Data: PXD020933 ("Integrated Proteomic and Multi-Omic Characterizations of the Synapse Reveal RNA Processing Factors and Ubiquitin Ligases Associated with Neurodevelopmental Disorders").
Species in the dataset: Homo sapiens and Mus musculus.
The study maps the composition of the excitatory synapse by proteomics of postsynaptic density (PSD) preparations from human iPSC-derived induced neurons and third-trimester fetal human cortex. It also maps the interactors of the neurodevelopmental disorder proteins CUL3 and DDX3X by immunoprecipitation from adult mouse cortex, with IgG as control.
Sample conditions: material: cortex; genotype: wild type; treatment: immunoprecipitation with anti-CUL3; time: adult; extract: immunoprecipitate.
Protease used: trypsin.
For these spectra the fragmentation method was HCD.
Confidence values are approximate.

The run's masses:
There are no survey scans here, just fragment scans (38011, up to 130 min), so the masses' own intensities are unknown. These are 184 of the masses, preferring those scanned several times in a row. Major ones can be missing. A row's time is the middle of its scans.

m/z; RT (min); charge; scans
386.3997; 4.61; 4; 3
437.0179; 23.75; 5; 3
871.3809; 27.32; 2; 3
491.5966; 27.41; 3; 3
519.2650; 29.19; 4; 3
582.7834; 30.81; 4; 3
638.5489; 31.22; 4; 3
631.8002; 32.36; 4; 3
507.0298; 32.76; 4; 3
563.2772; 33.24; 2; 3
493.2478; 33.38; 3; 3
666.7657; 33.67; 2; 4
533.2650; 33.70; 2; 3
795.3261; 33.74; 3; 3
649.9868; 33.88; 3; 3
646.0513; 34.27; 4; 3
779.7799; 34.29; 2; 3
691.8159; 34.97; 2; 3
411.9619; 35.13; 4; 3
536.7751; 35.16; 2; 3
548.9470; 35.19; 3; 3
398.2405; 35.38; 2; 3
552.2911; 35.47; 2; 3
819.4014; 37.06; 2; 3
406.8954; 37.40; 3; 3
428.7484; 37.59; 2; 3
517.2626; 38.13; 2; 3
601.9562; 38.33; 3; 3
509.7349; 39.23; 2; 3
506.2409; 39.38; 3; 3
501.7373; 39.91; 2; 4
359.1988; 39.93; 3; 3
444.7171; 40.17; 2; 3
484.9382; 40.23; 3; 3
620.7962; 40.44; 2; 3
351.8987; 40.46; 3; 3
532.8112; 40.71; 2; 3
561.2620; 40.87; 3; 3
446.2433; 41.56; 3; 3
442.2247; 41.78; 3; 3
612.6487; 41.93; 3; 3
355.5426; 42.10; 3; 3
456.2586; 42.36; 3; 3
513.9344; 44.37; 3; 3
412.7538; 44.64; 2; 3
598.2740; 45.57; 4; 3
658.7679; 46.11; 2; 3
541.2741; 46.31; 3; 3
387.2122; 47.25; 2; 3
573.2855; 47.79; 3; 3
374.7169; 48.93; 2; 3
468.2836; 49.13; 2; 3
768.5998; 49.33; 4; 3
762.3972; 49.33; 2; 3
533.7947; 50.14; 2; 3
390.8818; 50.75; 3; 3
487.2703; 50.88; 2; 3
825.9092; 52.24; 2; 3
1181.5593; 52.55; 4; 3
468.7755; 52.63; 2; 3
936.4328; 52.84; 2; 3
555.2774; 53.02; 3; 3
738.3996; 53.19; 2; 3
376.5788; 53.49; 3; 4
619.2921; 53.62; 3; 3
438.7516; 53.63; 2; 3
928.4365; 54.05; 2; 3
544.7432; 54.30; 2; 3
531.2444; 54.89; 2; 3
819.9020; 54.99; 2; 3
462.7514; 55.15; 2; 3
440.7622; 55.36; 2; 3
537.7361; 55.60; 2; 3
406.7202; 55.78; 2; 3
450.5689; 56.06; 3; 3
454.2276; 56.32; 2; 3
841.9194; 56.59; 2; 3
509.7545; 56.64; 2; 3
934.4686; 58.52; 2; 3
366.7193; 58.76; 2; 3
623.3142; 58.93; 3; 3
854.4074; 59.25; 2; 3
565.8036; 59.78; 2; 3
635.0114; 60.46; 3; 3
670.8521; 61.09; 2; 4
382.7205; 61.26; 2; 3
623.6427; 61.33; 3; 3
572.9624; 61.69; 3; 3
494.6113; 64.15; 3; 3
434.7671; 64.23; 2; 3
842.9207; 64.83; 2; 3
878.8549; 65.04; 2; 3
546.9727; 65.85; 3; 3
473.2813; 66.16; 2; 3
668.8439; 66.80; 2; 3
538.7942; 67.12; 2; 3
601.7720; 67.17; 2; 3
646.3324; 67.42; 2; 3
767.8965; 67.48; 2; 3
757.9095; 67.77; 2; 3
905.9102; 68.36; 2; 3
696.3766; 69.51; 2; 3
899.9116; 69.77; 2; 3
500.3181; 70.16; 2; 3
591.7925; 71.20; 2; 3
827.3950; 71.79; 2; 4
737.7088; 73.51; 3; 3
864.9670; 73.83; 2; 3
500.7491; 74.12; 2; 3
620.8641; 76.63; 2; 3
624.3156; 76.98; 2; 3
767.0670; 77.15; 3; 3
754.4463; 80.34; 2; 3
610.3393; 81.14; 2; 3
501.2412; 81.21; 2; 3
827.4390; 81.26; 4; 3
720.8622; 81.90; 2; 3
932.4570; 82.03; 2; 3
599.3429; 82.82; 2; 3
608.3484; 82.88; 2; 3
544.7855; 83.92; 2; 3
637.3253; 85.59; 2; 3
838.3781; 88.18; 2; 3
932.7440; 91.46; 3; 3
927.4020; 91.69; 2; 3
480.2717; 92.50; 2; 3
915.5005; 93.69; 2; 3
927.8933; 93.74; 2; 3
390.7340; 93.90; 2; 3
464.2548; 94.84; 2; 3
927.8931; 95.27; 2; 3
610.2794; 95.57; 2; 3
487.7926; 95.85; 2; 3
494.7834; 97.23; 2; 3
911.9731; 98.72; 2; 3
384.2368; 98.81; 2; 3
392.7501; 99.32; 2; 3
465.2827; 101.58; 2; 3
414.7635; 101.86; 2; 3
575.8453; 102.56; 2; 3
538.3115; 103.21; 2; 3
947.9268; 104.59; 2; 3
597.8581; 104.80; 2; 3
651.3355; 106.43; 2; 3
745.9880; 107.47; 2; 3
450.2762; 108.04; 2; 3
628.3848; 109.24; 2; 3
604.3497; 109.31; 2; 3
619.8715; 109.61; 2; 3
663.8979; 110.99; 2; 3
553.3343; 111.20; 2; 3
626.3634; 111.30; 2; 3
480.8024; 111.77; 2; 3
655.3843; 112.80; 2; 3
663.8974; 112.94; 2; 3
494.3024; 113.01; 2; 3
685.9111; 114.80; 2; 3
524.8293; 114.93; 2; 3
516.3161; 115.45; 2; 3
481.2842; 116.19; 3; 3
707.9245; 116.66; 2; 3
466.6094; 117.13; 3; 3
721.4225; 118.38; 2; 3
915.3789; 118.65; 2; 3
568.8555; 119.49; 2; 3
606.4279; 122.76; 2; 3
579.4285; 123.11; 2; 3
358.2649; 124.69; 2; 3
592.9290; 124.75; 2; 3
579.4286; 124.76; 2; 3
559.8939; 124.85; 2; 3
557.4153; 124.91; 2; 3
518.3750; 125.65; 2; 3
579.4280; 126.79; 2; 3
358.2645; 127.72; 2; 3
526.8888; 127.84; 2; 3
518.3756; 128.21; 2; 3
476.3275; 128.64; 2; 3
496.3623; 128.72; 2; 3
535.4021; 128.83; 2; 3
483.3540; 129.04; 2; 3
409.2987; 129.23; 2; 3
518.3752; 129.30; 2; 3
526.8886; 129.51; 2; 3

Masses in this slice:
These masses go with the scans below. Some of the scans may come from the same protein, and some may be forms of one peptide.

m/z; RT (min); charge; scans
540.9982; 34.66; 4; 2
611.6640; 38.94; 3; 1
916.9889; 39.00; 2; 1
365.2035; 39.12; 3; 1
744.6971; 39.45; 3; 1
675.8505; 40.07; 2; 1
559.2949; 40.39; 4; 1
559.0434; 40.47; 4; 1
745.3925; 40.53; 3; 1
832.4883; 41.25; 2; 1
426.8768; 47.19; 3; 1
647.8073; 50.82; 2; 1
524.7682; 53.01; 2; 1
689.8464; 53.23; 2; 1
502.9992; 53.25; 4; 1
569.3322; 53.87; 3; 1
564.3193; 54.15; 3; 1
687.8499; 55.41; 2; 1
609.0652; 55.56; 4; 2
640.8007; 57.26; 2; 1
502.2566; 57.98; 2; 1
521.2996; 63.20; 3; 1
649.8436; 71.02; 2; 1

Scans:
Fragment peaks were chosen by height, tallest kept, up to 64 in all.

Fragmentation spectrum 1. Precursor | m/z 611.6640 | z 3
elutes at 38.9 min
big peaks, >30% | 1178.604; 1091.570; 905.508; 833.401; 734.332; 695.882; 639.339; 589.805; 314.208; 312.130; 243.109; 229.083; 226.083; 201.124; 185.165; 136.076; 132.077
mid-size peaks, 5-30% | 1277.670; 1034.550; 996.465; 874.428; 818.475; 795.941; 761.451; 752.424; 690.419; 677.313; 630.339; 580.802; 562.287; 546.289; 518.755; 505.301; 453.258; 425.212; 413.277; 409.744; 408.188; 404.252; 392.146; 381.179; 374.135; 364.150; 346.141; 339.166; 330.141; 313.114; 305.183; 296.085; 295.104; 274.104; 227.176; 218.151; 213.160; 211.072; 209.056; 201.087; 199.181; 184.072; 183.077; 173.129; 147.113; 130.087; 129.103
Ions assigned: y1 147.113 | y2 218.151 | y3 305.183 | y4 404.252 | y5 505.301 | y7 690.419 | y8 761.451 | y9 818.475 | y9^2+ 409.744 | y10 905.508 | y10^2+ 453.258 | y11 1034.550 | y12 1091.570 | y12^2+ 546.289 | y13 1178.604 | y13^2+ 589.805 | y14 1277.670 | y14^2+ 639.339 | y15^2+ 695.882 | y16^2+ 752.424 | y17^2+ 795.941 | b2 243.109 | b3 330.141 | y1-H2O 129.103 | y1-NH3 130.087 | y2-NH3 201.124 | y13-H2O^2+ 580.802 | y14-H2O^2+ 630.339 | b2-NH3 226.083 | b3-H2O 312.130 | b3-NH3 313.114 | b4-H2O 425.212 | internal IV-CO 185.165 | internal II-CO 199.181 | internal IV 213.160 | internal II 227.176 | internal SGE 274.104 | internal SII 314.208 | internal SIIV 413.277
Hits: {"NQSIIVSGESGAGKTVSAK": 0.99}
Protein: Unconventional myosin-Va (Myo5a, Q99104) (or a close relative)

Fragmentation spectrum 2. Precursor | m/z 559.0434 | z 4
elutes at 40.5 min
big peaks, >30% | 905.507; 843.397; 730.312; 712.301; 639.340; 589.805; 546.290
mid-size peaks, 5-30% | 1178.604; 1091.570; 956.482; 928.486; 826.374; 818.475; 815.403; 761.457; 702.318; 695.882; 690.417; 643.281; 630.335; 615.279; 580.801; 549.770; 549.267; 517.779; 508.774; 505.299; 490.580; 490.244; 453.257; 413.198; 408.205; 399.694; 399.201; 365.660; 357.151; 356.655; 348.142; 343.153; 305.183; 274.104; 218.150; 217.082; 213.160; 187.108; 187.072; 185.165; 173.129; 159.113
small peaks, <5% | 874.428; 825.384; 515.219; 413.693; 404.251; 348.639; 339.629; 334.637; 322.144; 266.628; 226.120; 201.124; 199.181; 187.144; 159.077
Against scan 1, this peptide measures about 400.17 Da heavier. The peaks in common include that scan's y10, y10^2+, y12, y12^2+, y13, y13^2+, y14^2+ and y15^2+. Shifted by that mass: that scan's b2 to 643.281 (b5 here), b3 to 730.312 (b6 here).
Ions assigned: y2 218.150 | y3 305.183 | y4 404.251 | y5 505.299 | y7 690.417 | y8 761.457 | y9 818.475 | y10 905.507 | y10^2+ 453.257 | y11^2+ 517.779 | y12 1091.570 | y12^2+ 546.290 | y13 1178.604 | y13^2+ 589.805 | y14^2+ 639.340 | y15^2+ 695.882 | b4 515.219 | b5 643.281 | b5^2+ 322.144 | b6 730.312 | b6^2+ 365.660 | b7 843.397 | b8 956.482 | y2-NH3 201.124 | y11-H2O^2+ 508.774 | y13-H2O^2+ 580.801 | y14-H2O^2+ 630.335 | b6-H2O 712.301 | b6-H2O^2+ 356.655 | b6-NH3^2+ 357.151 | b7-H2O 825.384 | b7-NH3 826.374 | b7-H2O^2+ 413.198 | b7-NH3^2+ 413.693 | a2 217.082 | a6 702.318 | a7 815.403 | a8 928.486 | internal SA 159.077 | internal VS-CO 159.113 | internal IV-CO 185.165 | internal GE 187.072 | internal VS 187.108 | internal IV 213.160 | internal SGE 274.104
Hits: {"DERNQSIIVSGESGAGKTVSAK": 0.99}
Protein: Unconventional myosin-Va (Myo5a, Q99104)

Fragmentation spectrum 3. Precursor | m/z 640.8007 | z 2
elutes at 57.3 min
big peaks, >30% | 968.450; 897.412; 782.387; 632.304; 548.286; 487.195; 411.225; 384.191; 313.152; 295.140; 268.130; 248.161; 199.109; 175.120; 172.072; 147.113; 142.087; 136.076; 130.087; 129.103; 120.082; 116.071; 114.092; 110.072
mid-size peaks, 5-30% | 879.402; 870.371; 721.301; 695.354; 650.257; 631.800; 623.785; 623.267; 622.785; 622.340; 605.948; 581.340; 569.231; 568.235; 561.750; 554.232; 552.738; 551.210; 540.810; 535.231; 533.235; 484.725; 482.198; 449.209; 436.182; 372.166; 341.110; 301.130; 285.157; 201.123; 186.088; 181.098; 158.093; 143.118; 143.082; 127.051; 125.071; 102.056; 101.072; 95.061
Ions assigned: y1 147.113 | y2 248.161 | y3 411.225 | y4 548.286 | y5 695.354 | y6 782.387 | y7 897.412 | y7^2+ 449.209 | y8 968.450 | y8^2+ 484.725 | b1 142.087 | b2 199.109 | b3 313.152 | b4 384.191 | b8 870.371 | y1-H2O 129.103 | y1-NH3 130.087 | y7-H2O 879.402 | y9-NH3^2+ 533.235 | y10-NH3^2+ 561.750 | b2-H2O 181.098 | b3-H2O 295.140 | b6-H2O 568.235 | a1 114.092 | a3 285.157 | p-H2O^2+ 631.800 | internal NA-CO 158.093 | internal GN 172.072 | internal NA 186.088 | internal HY 301.130 | internal SFH 372.166 | internal DSFH 487.195 | internal SFHY 535.231 | immonium H 110.072 | immonium F 120.082 | immonium Y 136.076
Hits: {"[Formyl]-LGNADSFHYTK": 0.90}
Protein: Unconventional myosin-Va (Myo5a, Q99104)

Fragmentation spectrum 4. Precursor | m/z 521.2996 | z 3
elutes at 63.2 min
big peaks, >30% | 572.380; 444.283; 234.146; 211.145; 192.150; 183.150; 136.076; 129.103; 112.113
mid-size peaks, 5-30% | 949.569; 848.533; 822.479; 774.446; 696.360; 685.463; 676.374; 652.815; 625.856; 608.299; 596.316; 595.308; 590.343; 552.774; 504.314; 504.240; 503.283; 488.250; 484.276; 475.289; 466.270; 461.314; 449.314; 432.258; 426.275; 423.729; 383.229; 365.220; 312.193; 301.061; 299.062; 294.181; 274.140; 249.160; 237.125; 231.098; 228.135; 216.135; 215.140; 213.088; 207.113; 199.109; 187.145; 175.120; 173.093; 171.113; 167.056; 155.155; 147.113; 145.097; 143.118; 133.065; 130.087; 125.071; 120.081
Ions assigned: y1 147.113 | y2 234.146 | y4 444.283 | y5 572.380 | y6 685.463 | y7 848.533 | y8 949.569 | y8^2+ 475.289 | y10^2+ 590.343 | y11^2+ 625.856 | y12^2+ 676.374 | b2 211.145 | b3 312.193 | b4 383.229 | b5 484.276 | y1-H2O 129.103 | y1-NH3 130.087 | y2-H2O 216.135 | y4-H2O 426.275 | b3-H2O 294.181 | b4-H2O 365.220 | b5-H2O 466.270 | b6-H2O 595.308 | b7-H2O 696.360 | a1 112.113 | a2 183.150 | internal AT-CO 145.097 | internal AT 173.093 | internal TE-H2O 213.088 | internal TE 231.098 | internal TAT 274.140 | immonium Y 136.076
Hits: {"[Delta:H(2)C(2)]-LATATETYIKPISK": 0.90}
Protein: Unconventional myosin-Va (Myo5a, Q99104)

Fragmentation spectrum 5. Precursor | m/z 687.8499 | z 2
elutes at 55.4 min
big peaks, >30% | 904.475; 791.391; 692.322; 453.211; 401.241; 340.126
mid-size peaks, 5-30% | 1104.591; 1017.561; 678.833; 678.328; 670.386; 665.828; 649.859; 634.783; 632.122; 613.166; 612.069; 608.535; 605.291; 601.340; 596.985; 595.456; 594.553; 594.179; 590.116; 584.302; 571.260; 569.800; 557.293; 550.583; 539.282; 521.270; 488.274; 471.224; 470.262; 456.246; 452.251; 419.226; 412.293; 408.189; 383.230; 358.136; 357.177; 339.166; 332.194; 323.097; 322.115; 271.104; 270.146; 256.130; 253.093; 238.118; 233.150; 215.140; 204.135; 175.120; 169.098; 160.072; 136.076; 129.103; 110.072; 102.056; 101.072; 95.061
Ions assigned: y2 204.135 | y4 332.194 | y5 419.226 | y7 605.291 | y8 692.322 | y9 791.391 | y10 904.475 | y11 1017.561 | y12 1104.591 | b2 271.104 | b3 358.136 | b4 471.224 | b5 584.302 | y1-H2O 129.103 | b2-H2O 253.093 | b3-H2O 340.126 | b4-H2O 453.211 | immonium Q 101.072 | immonium E 102.056
Hits: {"[Formyl]-NQSIIVSGESGAGK": 0.90}
Protein: Unconventional myosin-Va (Myo5a, Q99104) (or a close relative)

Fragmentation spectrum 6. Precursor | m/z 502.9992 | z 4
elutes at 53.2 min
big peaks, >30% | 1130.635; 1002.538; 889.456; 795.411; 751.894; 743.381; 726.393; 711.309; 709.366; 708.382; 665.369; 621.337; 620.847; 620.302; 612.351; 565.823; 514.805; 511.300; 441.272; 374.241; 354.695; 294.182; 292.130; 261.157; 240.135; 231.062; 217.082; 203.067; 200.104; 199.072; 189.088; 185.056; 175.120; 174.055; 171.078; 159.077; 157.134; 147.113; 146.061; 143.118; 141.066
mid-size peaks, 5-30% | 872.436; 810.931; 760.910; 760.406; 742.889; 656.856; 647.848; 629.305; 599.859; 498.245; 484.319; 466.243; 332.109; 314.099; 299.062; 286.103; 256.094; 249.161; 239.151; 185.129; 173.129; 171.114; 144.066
Ions assigned: y1 147.113 | y2 261.157 | y3 374.241 | y4 511.300 | y5 612.351 | y6 726.393 | y7 889.456 | y8 1002.538 | y9 1130.635 | y9^2+ 565.823 | y11^2+ 665.369 | y12^2+ 760.406 | y13^2+ 810.931 | b2 159.077 | y6-H2O 708.382 | y6-NH3 709.366 | y6-H2O^2+ 354.695 | y7-NH3 872.436 | y10-H2O^2+ 620.847 | y10-NH3^2+ 621.337 | y11-NH3^2+ 656.856 | y12-NH3^2+ 751.894 | b2-H2O 141.066 | b3-H2O 256.094 | internal TD-CO 189.088 | internal TD-H2O 199.072 | internal AQ 200.104 | internal DD-CO 203.067 | internal TD 217.082 | internal DD 231.062 | internal TW[Trp->Kynurenin] 292.130 | internal TDD-H2O 314.099 | internal TDD 332.109 | internal NTHL 466.243 | y12^2+ 13C 760.910
Hits: {"GTDDTW[Trp->Kynurenin]AQKLYNTHLNK": 0.90}
Protein: Unconventional myosin-Va (Myo5a, Q99104)

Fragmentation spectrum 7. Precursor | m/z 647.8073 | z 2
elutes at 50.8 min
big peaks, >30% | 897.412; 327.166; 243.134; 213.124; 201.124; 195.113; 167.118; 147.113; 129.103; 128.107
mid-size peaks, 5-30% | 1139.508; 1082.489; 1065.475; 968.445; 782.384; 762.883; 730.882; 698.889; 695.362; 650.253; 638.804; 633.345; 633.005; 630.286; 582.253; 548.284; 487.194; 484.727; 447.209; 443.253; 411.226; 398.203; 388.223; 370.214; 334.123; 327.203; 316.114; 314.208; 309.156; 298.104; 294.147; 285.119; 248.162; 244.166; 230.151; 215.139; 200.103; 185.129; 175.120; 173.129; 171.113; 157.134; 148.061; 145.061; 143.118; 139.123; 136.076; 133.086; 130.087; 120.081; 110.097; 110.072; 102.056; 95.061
Relative to scan 3, the neutral mass is about 14.01 Da heavier. Recurring here: scan 3's y2, y3, y4, y5, y6, y7, y8 and y8^2+. Moved by the same mass: that scan's b2 to 213.124, b3 to 327.166, b4 to 398.203.
Ions assigned: y1 147.113 | y2 248.162 | y3 411.226 | y4 548.284 | y5 695.362 | y6 782.384 | y7 897.412 | y8 968.445 | y8^2+ 484.727 | y9 1082.489 | y10 1139.508 | b2 213.124 | b3 327.166 | b4 398.203 | y1-H2O 129.103 | y1-NH3 130.087 | y2-H2O 230.151 | y9-NH3 1065.475 | b2-H2O 195.113 | b3-H2O 309.156 | b6-H2O 582.253 | a1 128.107 | a2 185.129 | p-H2O^2+ 638.804 | internal DSFH 487.194 | immonium H 110.072 | immonium F 120.081 | immonium Y 136.076
Hits: {"[Acetyl]-LGNADSFHYTK": 0.90}
Protein: Unconventional myosin-Va (Myo5a, Q99104)

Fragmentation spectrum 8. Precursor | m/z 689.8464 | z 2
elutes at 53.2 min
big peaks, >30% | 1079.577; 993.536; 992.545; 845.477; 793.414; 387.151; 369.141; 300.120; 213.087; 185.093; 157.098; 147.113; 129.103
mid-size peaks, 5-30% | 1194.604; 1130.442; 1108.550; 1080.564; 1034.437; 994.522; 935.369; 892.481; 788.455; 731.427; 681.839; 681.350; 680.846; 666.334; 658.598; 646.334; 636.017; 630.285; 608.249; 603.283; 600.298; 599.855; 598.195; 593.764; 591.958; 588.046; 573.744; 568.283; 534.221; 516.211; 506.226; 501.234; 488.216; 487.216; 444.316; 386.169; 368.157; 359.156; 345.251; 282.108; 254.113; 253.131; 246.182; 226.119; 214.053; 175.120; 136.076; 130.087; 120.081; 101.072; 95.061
Ions assigned: y1 147.113 | y5 646.334 | y6 793.414 | y7 892.481 | y8 993.536 | y9 1108.550 | b3 386.169 | b4 487.216 | y1-H2O 129.103 | y1-NH3 130.087 | b2-H2O 253.131 | b2-NH3 254.113 | b3-H2O 368.157 | b3-NH3 369.141 | b5-H2O 568.283 | p-H2O^2+ 680.846 | internal EEQ 387.151 | internal FEEQ 534.221 | immonium Q 101.072 | immonium F 120.081 | p-H2O^2+ 13C 681.350
Hits: {"[Formyl]-NKDTVFEEQIK": 0.85}
Protein: Unconventional myosin-Va (Myo5a, Q99104)

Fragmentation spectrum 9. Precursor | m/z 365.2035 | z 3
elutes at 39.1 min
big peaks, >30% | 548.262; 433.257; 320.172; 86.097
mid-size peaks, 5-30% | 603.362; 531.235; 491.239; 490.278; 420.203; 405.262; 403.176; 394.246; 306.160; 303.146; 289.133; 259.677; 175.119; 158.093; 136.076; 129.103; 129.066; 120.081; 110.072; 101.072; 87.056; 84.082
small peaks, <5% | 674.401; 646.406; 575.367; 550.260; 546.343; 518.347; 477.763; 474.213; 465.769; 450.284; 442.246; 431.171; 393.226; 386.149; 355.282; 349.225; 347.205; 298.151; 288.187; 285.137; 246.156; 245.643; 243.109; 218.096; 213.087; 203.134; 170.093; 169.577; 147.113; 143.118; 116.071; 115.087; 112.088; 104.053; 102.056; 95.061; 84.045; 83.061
Ions assigned: y1 175.119 | y2 306.160 | y3 420.203 | y4 491.239 | y5 548.262 | y8^2+ 465.769 | b2 320.172 | b3 433.257 | b4 546.343 | b5 603.362 | b6 674.401 | y1-NH3 158.093 | y2-NH3 289.133 | y3-NH3 403.176 | y4-NH3 474.213 | y5-NH3 531.235 | b2-NH3 303.146 | a3 405.262 | a4 518.347 | a5 575.367 | a6 646.406 | internal GA-CO 101.072 | internal GA 129.066 | internal GAN 243.109 | immonium L/I 86.097 | immonium N 87.056 | immonium M 104.053 | immonium R-NH3 112.088 | immonium Y 136.076
Hits: {"YRIIGANMR": 0.99}
Protein: Unconventional myosin-Va (Myo5a, Q99104)

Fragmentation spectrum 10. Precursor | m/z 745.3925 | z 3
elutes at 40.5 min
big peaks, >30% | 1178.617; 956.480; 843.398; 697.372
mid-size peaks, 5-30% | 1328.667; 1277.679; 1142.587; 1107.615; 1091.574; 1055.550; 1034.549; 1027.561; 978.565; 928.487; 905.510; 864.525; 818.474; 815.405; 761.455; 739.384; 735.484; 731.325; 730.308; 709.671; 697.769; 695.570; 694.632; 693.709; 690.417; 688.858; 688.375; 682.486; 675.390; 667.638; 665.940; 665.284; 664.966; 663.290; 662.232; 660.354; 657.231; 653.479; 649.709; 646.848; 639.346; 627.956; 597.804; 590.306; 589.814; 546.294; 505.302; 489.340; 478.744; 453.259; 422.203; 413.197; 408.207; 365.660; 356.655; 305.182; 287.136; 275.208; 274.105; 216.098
Ions assigned: y3 305.182 | y5 505.302 | y7 690.417 | y8 761.455 | y9 818.474 | y10 905.510 | y10^2+ 453.259 | y11 1034.549 | y12 1091.574 | y12^2+ 546.294 | y13 1178.617 | y13^2+ 589.814 | y14 1277.679 | y14^2+ 639.346 | b6 730.308 | b6^2+ 365.660 | b7 843.398 | b7^2+ 422.203 | b8 956.480 | b8^2+ 478.744 | b9 1055.550 | b10 1142.587 | b12 1328.667 | b6-H2O^2+ 356.655 | b7-H2O^2+ 413.197 | a7 815.405 | a8 928.487 | a9 1027.561 | p-NH3^3+ 739.384 | internal QS 216.098 | internal SGE 274.105
Hits: {"DERNQSIIVSGESGAGKTVSAK selected as M+1": 0.99}
Protein: Unconventional myosin-Va (Myo5a, Q99104)

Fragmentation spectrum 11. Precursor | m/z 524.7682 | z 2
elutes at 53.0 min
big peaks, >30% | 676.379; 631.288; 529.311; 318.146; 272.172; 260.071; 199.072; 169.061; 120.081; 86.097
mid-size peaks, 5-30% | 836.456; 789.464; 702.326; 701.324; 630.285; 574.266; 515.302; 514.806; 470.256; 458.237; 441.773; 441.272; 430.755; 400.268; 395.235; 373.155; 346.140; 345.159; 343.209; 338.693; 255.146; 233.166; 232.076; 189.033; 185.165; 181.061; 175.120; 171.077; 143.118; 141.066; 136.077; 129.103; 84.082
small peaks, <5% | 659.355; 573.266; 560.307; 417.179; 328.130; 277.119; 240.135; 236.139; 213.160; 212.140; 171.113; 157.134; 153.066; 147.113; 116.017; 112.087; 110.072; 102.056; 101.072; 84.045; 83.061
Ions assigned: y1 175.120 | y2 272.172 | y3 400.268 | y4 529.311 | y5 676.379 | y5^2+ 338.693 | y6 789.464 | y6^2+ 395.235 | y7^2+ 430.755 | b1 189.033 | b2 260.071 | b3 373.155 | y2-NH3 255.146 | y5-NH3 659.355 | a2 232.076 | a3 345.159 | internal FE 277.119 | immonium E-H2O 84.045 | immonium K-NH3 84.082 | immonium L/I 86.097 | immonium E 102.056 | immonium R-NH3 112.087 | immonium F 120.081
Hits: {"[Formyl]-C[Carbamidomethyl]ALFEKPR": 0.90}
Protein: Unconventional myosin-Va (Myo5a, Q99104)

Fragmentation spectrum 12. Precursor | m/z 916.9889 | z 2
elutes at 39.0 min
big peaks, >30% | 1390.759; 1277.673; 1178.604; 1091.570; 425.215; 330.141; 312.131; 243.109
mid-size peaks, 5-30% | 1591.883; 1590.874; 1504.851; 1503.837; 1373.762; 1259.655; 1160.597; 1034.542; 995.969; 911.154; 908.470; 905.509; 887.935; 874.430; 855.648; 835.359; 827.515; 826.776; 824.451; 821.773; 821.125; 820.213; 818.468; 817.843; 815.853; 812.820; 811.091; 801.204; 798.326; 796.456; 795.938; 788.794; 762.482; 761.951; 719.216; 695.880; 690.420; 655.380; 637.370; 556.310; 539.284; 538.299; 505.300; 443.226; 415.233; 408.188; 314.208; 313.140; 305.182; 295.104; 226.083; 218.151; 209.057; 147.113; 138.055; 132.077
The same neutral mass as scan 1, at another charge and at about the same time. Recurring here: scan 1's y9, y10, y11, y12, y13, y14, y15^2+ and y17^2+.
Ions assigned: y1 147.113 | y2 218.151 | y3 305.182 | y5 505.300 | y7 690.420 | y9 818.468 | y10 905.509 | y11 1034.542 | y12 1091.570 | y13 1178.604 | y14 1277.673 | y15 1390.759 | y15^2+ 695.880 | y16 1503.837 | y17 1590.874 | y17^2+ 795.938 | b2 243.109 | b3 330.141 | b4 443.226 | b5 556.310 | b6 655.380 | y13-H2O 1160.597 | y14-H2O 1259.655 | b2-NH3 226.083 | b3-H2O 312.131 | b4-H2O 425.215 | b5-H2O 538.299 | b5-NH3 539.284 | b6-H2O 637.370 | a4 415.233 | p-NH3^2+ 908.470 | internal SII 314.208 | y16 13C 1504.851 | y17 13C 1591.883
Hits: {"NQSIIVSGESGAGKTVSAK": 0.99}
Protein: Unconventional myosin-Va (Myo5a, Q99104) (or a close relative)

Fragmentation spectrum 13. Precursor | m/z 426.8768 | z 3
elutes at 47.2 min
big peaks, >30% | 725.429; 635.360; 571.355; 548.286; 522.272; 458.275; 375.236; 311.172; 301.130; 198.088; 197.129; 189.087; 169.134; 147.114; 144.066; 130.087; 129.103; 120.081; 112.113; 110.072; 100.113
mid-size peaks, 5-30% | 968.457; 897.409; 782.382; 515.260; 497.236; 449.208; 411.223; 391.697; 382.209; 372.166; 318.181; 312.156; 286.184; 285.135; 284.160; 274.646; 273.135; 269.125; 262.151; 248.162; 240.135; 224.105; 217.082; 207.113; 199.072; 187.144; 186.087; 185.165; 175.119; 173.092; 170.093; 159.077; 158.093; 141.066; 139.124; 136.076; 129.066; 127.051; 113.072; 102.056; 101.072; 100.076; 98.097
Against scan 3, this peptide measures about 1.98 Da lighter. Shared peaks include that scan's y1, y2, y3, y4, y6, y7, y7^2+ and y8. Shifted by that mass: scan 3's b2 to 197.129, b3 to 311.172, b4 to 382.209.
Ions assigned: y1 147.114 | y2 248.162 | y3 411.223 | y4 548.286 | y4^2+ 274.646 | y6 782.382 | y6^2+ 391.697 | y7 897.409 | y7^2+ 449.208 | y8 968.457 | b2 197.129 | b3 311.172 | b4 382.209 | b5 497.236 | y1-H2O 129.103 | y1-NH3 130.087 | a1 112.113 | a2 169.134 | internal SFH 372.166 | immonium H 110.072 | immonium F 120.081 | immonium Y 136.076
Hits: {"[Delta:H(2)C(2)]-LGNADSFHYTK": 0.90}
Protein: Unconventional myosin-Va (Myo5a, Q99104)

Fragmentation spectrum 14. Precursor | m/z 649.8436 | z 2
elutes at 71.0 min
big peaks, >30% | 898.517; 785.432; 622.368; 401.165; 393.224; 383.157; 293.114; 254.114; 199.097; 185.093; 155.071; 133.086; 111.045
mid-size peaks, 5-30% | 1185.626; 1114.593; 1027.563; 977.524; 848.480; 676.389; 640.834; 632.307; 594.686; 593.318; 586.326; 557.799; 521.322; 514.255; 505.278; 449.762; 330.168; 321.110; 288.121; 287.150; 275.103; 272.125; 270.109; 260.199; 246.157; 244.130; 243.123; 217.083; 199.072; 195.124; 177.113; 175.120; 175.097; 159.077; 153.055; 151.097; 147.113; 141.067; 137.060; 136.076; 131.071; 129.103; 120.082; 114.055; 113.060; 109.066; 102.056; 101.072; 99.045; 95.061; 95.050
Ions assigned: y1 175.120 | y2 246.157 | y3 393.224 | y4 521.322 | y5 622.368 | y6 785.432 | y7 898.517 | y7^2+ 449.762 | y8 1027.563 | y9 1114.593 | y9^2+ 557.799 | y10 1185.626 | y10^2+ 593.318 | b1 114.055 | b2 185.093 | b3 272.125 | b4 401.165 | b5 514.255 | y8-H2O^2+ 505.278 | b3-H2O 254.114 | b4-H2O 383.157 | a3 244.130 | p-H2O^2+ 640.834 | internal AS-H2O 141.067 | internal AS 159.077 | internal SE-H2O 199.072 | internal SE 217.083 | internal ASE-H2O 270.109 | internal ASE 288.121 | internal SEL 330.168 | immonium E 102.056 | immonium F 120.082 | immonium Y 136.076
Hits: {"[Acetyl]-AASELYTKFAR": 0.99}
Protein: Unconventional myosin-Va (Myo5a, Q99104)

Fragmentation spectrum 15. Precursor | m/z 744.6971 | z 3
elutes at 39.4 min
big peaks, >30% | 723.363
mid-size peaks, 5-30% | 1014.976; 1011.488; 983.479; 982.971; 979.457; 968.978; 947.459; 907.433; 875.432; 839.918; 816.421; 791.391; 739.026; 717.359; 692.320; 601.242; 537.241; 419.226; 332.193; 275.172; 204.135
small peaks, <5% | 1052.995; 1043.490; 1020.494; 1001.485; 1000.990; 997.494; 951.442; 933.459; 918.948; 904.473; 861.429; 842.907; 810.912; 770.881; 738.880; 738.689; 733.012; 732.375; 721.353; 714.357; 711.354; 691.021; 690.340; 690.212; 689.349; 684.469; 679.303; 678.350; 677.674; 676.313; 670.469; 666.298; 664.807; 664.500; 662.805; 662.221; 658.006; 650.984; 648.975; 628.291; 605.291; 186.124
Relative to scan 5, the neutral mass is about 857.38 Da heavier. Recurring here: that scan's y2, y4, y5, y7, y8, y9 and y10.
Ions assigned: y2 204.135 | y3 275.172 | y4 332.193 | y5 419.226 | y7 605.291 | y8 692.320 | y9 791.391 | y10 904.473 | y16^2+ 816.421 | b5 601.242 | b11^2+ 664.807 | b12^2+ 721.353 | b13^2+ 770.881 | b15^2+ 842.907 | b16^2+ 907.433 | b18^2+ 979.457 | b19^2+ 1014.976 | b20^2+ 1043.490 | y2-H2O 186.124 | b5-CH4SO 537.241 | p-CH4SO^3+ 723.363 | p-H2O^3+ 738.689 | p-NH3^3+ 739.026
Hits: {"[Gln->pyro-Glu]-QM[Oxidation]ARDERNQSIIVSGESGAGK": 0.99}
Protein: Unconventional myosin-Va (Myo5a, Q99104)

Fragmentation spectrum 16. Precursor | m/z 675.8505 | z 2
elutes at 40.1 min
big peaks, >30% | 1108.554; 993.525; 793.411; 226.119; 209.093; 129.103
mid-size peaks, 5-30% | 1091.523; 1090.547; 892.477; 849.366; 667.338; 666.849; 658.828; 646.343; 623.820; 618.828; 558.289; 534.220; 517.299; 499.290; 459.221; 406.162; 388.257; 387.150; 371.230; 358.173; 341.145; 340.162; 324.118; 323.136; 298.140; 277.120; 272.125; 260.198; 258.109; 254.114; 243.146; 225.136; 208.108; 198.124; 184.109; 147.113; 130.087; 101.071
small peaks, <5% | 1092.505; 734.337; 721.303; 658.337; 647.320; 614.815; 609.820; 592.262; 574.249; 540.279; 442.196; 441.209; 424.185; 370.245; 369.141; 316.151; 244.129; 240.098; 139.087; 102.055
Relative to scan 8, the neutral mass is about 27.99 Da lighter. Shared peaks include that scan's y1, y5, y6, y7, y8 and y9. Shifted by that mass: that scan's b3 to 358.173, b4 to 459.221.
Ions assigned: y1 147.113 | y2 260.198 | y3 388.257 | y4 517.299 | y5 646.343 | y6 793.411 | y7 892.477 | y8 993.525 | y9 1108.554 | y10^2+ 618.828 | b2 243.146 | b3 358.173 | b4 459.221 | b5 558.289 | y1-H2O 129.103 | y1-NH3 130.087 | y3-H2O 370.245 | y3-NH3 371.230 | y4-H2O 499.290 | y9-H2O 1090.547 | y9-NH3 1091.523 | y10-H2O^2+ 609.820 | b2-H2O 225.136 | b2-NH3 226.119 | b3-H2O 340.162 | b3-NH3 341.145 | b4-H2O 441.209 | b4-NH3 442.196 | b5-H2O 540.279 | p-H2O^2+ 666.849 | p-NH3^2+ 667.338 | internal EQ-H2O 240.098 | internal KD 244.129 | internal EQ 258.109 | internal FE 277.120 | internal DTV-H2O 298.140 | internal DTV 316.151 | internal EEQ-H2O 369.141 | internal EEQ 387.150 | internal FEE 406.162 | internal FEEQ 534.220 | immonium Q 101.071 | immonium E 102.055
Hits: {"NKDTVFEEQIK": 0.99}
Protein: Unconventional myosin-Va (Myo5a, Q99104)

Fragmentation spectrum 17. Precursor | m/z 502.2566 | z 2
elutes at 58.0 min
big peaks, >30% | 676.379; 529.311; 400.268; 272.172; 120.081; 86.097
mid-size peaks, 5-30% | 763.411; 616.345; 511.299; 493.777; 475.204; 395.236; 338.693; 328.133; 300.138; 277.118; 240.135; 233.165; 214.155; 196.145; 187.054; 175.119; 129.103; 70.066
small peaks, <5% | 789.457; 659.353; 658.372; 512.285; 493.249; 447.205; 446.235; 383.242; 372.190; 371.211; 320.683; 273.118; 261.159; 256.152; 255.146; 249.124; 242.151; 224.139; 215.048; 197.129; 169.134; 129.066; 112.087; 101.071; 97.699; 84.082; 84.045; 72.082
Relative to scan 11, this peptide measures about 45.02 Da lighter. Shared peaks include that scan's y1, y2, y3, y4, y5, y5^2+, y6 and y6^2+. Shifted by that mass: scan 11's b2 to 215.048, b3 to 328.133.
Ions assigned: y1 175.119 | y2 272.172 | y3 400.268 | y4 529.311 | y5 676.379 | y5^2+ 338.693 | y6 789.457 | y6^2+ 395.236 | b2 215.048 | b3 328.133 | b4 475.204 | y2-NH3 255.146 | y3-NH3 383.242 | y4-H2O 511.299 | y4-NH3 512.285 | y4-H2O^2+ 256.152 | y5-H2O 658.372 | y5-NH3 659.353 | a2 187.054 | a3 300.138 | a4 447.205 | p-H2O^2+ 493.249 | internal LF-CO 233.165 | internal FE-CO 249.124 | internal LF 261.159 | internal FE 277.118 | immonium P 70.066 | immonium E-H2O 84.045 | immonium K-NH3 84.082 | immonium L/I 86.097 | immonium R-NH3 112.087 | immonium F 120.081
Hits: {"C[Pyro-carbamidomethyl]ALFEKPR": 0.75}
Protein: Unconventional myosin-Va (Myo5a, Q99104), if the peptide is right

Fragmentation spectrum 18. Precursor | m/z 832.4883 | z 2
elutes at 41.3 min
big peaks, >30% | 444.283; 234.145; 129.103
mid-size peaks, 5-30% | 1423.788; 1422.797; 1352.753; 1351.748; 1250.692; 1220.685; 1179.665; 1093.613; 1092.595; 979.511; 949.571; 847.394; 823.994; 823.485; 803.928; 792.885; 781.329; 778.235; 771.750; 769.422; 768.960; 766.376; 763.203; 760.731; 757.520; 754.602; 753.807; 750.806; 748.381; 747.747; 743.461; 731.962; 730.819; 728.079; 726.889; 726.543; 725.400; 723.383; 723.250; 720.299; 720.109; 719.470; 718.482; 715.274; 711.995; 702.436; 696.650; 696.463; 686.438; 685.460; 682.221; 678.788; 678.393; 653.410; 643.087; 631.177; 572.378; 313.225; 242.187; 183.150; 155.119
Relative to scan 4, the neutral mass is about 102.09 Da heavier. Shared peaks include scan 4's y2, y4, y5, y6 and y8. Moved by the same mass: that scan's b2 to 313.225 (b3 here).
Ions assigned: y2 234.145 | y4 444.283 | y5 572.378 | y6 685.460 | y8 949.571 | y10 1179.665 | y11 1250.692 | y12 1351.748 | y13 1422.797 | b2 242.187 | b3 313.225 | b9 979.511 | b10 1092.595 | b11 1220.685 | y1-H2O 129.103 | p-H2O^2+ 823.485 | p-H2O^2+ 13C 823.994 | y12 13C 1352.753
Hits: {"KLATATETYIKPISK": 0.99}
Protein: Unconventional myosin-Va (Myo5a, Q99104)

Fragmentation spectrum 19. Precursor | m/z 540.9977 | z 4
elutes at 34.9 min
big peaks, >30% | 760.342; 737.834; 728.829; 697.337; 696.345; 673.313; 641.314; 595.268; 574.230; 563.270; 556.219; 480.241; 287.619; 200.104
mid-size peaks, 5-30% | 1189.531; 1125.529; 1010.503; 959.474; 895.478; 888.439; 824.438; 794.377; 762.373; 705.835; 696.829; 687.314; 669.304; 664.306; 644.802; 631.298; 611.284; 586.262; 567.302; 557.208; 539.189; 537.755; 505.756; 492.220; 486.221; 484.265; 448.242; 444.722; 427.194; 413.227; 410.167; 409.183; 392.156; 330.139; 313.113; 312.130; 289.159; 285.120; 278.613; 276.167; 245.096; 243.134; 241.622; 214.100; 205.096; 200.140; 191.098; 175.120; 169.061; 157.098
Ions assigned: y1 175.120 | y2 276.167 | y3 413.227 | y4 484.265 | y5 631.298 | y6 760.342 | y7 888.439 | y7^2+ 444.722 | y8 959.474 | y8^2+ 480.241 | y9^2+ 537.755 | y10 1189.531 | y10^2+ 595.268 | y11^2+ 644.802 | y12^2+ 673.313 | y13^2+ 737.834 | y13^3+ 492.220 | y14^2+ 794.377 | y16^3+ 611.284 | b4 330.139 | b5 427.194 | b6 574.230 | b7 687.314 | y5-CH4SO 567.302 | y6-CH4SO 696.345 | y7-CH4SO 824.438 | y8-CH4SO 895.478 | y8-CH4SO^2+ 448.242 | y9-CH4SO 1010.503 | y9-CH4SO^2+ 505.756 | y10-CH4SO 1125.529 | y10-CH4SO^2+ 563.270 | y10-H2O^2+ 586.262 | y12-CH4SO^2+ 641.314 | y12-H2O^2+ 664.306 | y13-CH4SO^2+ 705.835 | y13-H2O^2+ 728.829 | y14-CH4SO^2+ 762.373 | b2-NH3 169.061 | b4-H2O 312.130 | b4-NH3 313.113 | b5-H2O 409.183 | b5-NH3 410.167 | b6-H2O 556.219 | b6-NH3 557.208 | b7-H2O 669.304 | internal GV 157.098 | internal AK 200.140 | internal IE 243.134 | internal PM[Oxidation] 245.096
Hits: {"QGGSPM[Oxidation]IEGVDDAKEM[Oxidation]AHTR": 0.99}
Protein: Unconventional myosin-Va (Myo5a, Q99104)

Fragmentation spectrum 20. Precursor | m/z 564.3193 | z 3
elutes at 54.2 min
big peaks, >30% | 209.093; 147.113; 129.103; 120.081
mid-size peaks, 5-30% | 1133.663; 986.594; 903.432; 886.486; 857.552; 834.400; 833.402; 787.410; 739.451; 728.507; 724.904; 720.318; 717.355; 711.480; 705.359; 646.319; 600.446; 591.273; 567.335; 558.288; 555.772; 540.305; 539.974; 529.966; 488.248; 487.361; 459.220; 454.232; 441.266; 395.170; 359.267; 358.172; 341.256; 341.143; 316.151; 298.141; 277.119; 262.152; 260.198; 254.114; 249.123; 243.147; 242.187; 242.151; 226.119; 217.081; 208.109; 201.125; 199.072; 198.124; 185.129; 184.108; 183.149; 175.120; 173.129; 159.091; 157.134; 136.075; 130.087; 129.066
Against scan 16, the neutral mass is about 340.25 Da heavier. Shared peaks include scan 16's b2, b3, b4, b5, y1 and y2. Shifted by that mass: that scan's y3 to 728.507 (y6 here), y4 to 857.552 (y7 here), y5 to 986.594 (y8 here), y6 to 1133.663 (y9 here).
Ions assigned: y1 147.113 | y2 260.198 | y3 359.267 | y4 487.361 | y5 600.446 | y6 728.507 | y7 857.552 | y8 986.594 | y9 1133.663 | y9^2+ 567.335 | y12^2+ 724.904 | b2 243.147 | b3 358.172 | b4 459.220 | b5 558.288 | b6 705.359 | b7 834.400 | y1-H2O 129.103 | y1-NH3 130.087 | y2-H2O 242.187 | y3-H2O 341.256 | y6-NH3 711.480 | b2-NH3 226.119 | b3-NH3 341.143 | internal TV-CO 173.129 | internal DT-H2O 199.072 | internal TV 201.125 | internal DT 217.081 | internal QI 242.151 | internal FE-CO 249.123 | internal FE 277.119 | internal DTV-H2O 298.141 | internal DTV 316.151 | immonium F 120.081
Hits: {"NKDTVFEEQIKVLK": 0.99}
Protein: Unconventional myosin-Va (Myo5a, Q99104)

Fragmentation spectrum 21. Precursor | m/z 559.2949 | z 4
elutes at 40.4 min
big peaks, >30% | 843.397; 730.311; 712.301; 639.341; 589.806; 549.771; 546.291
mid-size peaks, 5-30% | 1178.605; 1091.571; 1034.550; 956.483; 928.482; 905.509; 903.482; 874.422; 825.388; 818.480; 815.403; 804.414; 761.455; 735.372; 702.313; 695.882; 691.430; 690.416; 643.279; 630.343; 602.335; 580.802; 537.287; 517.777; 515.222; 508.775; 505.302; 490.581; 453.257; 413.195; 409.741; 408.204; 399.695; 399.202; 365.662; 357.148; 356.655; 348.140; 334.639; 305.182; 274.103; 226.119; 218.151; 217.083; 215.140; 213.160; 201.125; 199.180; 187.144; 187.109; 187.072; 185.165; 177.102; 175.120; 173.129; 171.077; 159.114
Ions assigned: y2 218.151 | y3 305.182 | y5 505.302 | y7 690.416 | y8 761.455 | y9 818.480 | y9^2+ 409.741 | y10 905.509 | y10^2+ 453.257 | y11 1034.550 | y11^2+ 517.777 | y12 1091.571 | y12^2+ 546.291 | y13 1178.605 | y13^2+ 589.806 | y14^2+ 639.341 | y15^2+ 695.882 | b4 515.222 | b5 643.279 | b6 730.311 | b6^2+ 365.662 | b7 843.397 | b8 956.483 | y2-NH3 201.125 | y11-H2O^2+ 508.775 | y12-H2O^2+ 537.287 | y13-H2O^2+ 580.802 | b6-H2O 712.301 | b6-H2O^2+ 356.655 | b6-NH3^2+ 357.148 | b7-H2O 825.388 | b7-H2O^2+ 413.195 | a2 217.083 | a7 815.403 | a8 928.482 | internal VS-CO 159.114 | internal IV-CO 185.165 | internal GE 187.072 | internal VS 187.109 | internal IV 213.160 | internal SGE 274.103
Hits: {"DERNQSIIVSGESGAGKTVSAK selected as M+1": 0.99}
Protein: Unconventional myosin-Va (Myo5a, Q99104)

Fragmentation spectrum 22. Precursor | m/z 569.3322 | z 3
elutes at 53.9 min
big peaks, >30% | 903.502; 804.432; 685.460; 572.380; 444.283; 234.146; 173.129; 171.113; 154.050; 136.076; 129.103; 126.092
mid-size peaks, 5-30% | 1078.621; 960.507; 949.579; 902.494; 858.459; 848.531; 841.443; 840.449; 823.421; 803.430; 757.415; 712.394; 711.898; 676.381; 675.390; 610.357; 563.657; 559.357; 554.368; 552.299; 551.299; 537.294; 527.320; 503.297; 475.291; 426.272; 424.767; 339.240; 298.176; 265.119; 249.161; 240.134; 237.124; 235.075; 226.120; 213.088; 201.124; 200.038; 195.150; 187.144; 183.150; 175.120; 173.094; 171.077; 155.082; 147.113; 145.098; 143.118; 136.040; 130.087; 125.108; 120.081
Compared with scan 18, this peptide measures about 42.01 Da heavier. Shared peaks include that scan's y2, y4, y5, y6 and y8.
Ions assigned: y1 147.113 | y2 234.146 | y4 444.283 | y5 572.380 | y6 685.460 | y7 848.531 | y7^2+ 424.767 | y8 949.579 | y8^2+ 475.291 | y9 1078.621 | y12^2+ 676.381 | y13^2+ 711.898 | b1 171.113 | b5 527.320 | b7 757.415 | b8 858.459 | y1-H2O 129.103 | y1-NH3 130.087 | y4-H2O 426.272 | y5-H2O 554.368 | b6-H2O 610.357 | b8-H2O 840.449 | a1 143.118 | p-NH3^3+ 563.657 | internal AT-CO 145.098 | internal AT-H2O 155.082 | internal AT 173.094 | internal IS-CO 173.129 | internal IS 201.124 | internal TY-CO 237.124 | internal TY 265.119 | internal PIS 298.176 | internal IKP 339.240 | immonium Y 136.076 | y13^2+ 13C 712.394
Hits: {"[Acetyl]-KLATATETYIKPISK": 0.90}
Protein: Unconventional myosin-Va (Myo5a, Q99104)

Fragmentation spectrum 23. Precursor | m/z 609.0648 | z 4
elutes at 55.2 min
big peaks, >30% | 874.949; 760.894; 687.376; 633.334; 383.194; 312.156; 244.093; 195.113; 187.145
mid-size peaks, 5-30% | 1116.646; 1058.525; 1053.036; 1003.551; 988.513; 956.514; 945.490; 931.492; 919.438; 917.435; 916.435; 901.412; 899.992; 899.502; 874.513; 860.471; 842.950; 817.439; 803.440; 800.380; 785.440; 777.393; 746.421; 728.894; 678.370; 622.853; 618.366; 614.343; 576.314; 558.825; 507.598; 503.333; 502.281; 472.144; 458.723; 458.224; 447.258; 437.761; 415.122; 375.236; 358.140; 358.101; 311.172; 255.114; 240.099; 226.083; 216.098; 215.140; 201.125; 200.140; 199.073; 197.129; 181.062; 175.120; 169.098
Ions assigned: y1 175.120 | y3 375.236 | y4 503.333 | y6 746.421 | y7 874.513 | y7^2+ 437.761 | y8 1003.551 | y8^2+ 502.281 | y9 1116.646 | y9^2+ 558.825 | y10^2+ 622.853 | y11^2+ 687.376 | y12^2+ 760.894 | y12^3+ 507.598 | y13^2+ 817.439 | y14^2+ 874.949 | y15^2+ 931.492 | y16^2+ 988.513 | y17^2+ 1053.036 | b2 215.140 | b4 458.224 | b7 800.380 | y10-NH3^2+ 614.343 | y11-H2O^2+ 678.370 | y12-CH4SO^2+ 728.894 | y13-CH4SO^2+ 785.440 | y14-CH4SO^2+ 842.950 | y16-CH4SO^2+ 956.514 | b2-H2O 197.129 | b3-H2O 311.172 | b3-NH3 312.156 | a2 187.145 | internal TV 201.125 | internal TN 216.098 | internal NE-H2O 226.083 | internal NE 244.093 | internal NEN 358.140
Hits: {"LTNENLDLM[Oxidation]EQLEKQDKTVR": 0.99}
Protein: a variant or close relative of Unconventional myosin-Va (Myo5a, Q99104)

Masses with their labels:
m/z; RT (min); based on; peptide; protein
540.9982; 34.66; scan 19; QGGSPM[Oxidation]IEGVDDAKEM[Oxidation]AHTR; Myo5a
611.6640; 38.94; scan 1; NQSIIVSGESGAGKTVSAK; Myo5a (or a close relative)
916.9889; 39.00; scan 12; NQSIIVSGESGAGKTVSAK; Myo5a (or a close relative)
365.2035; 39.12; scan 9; YRIIGANMR; Myo5a
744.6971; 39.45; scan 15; [Gln->pyro-Glu]-QM[Oxidation]ARDERNQSIIVSGESGAGK; Myo5a
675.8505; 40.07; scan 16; NKDTVFEEQIK; Myo5a
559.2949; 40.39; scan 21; DERNQSIIVSGESGAGKTVSAK selected as M+1; Myo5a
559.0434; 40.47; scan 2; DERNQSIIVSGESGAGKTVSAK; Myo5a
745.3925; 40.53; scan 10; DERNQSIIVSGESGAGKTVSAK selected as M+1; Myo5a
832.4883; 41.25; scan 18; KLATATETYIKPISK; Myo5a
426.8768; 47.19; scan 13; [Delta:H(2)C(2)]-LGNADSFHYTK; Myo5a
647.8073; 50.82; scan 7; [Acetyl]-LGNADSFHYTK; Myo5a
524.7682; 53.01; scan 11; [Formyl]-C[Carbamidomethyl]ALFEKPR; Myo5a
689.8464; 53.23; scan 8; [Formyl]-NKDTVFEEQIK; Myo5a
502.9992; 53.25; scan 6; GTDDTW[Trp->Kynurenin]AQKLYNTHLNK; Myo5a
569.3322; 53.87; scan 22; [Acetyl]-KLATATETYIKPISK; Myo5a
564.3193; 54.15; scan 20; NKDTVFEEQIKVLK; Myo5a
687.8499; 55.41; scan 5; [Formyl]-NQSIIVSGESGAGK; Myo5a (or a close relative)
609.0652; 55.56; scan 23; LTNENLDLM[Oxidation]EQLEKQDKTVR; a variant or close relative of Myo5a
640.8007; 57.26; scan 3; [Formyl]-LGNADSFHYTK; Myo5a
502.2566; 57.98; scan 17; C[Pyro-carbamidomethyl]ALFEKPR (uncertain); Myo5a, if the peptide is right
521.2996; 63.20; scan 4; [Delta:H(2)C(2)]-LATATETYIKPISK; Myo5a
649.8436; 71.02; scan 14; [Acetyl]-AASELYTKFAR; Myo5a

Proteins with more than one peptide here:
- Scans 1, 2, 3, 4, 5, 6, 7, 8, 9, 10, 11, 12, 13, 14, 15, 16, 18, 19, 20, 21, 22 and 23: 15 peptides of Unconventional myosin-Va (Myo5a, Q99104) or of its close relatives. Scan 17 may belong here too.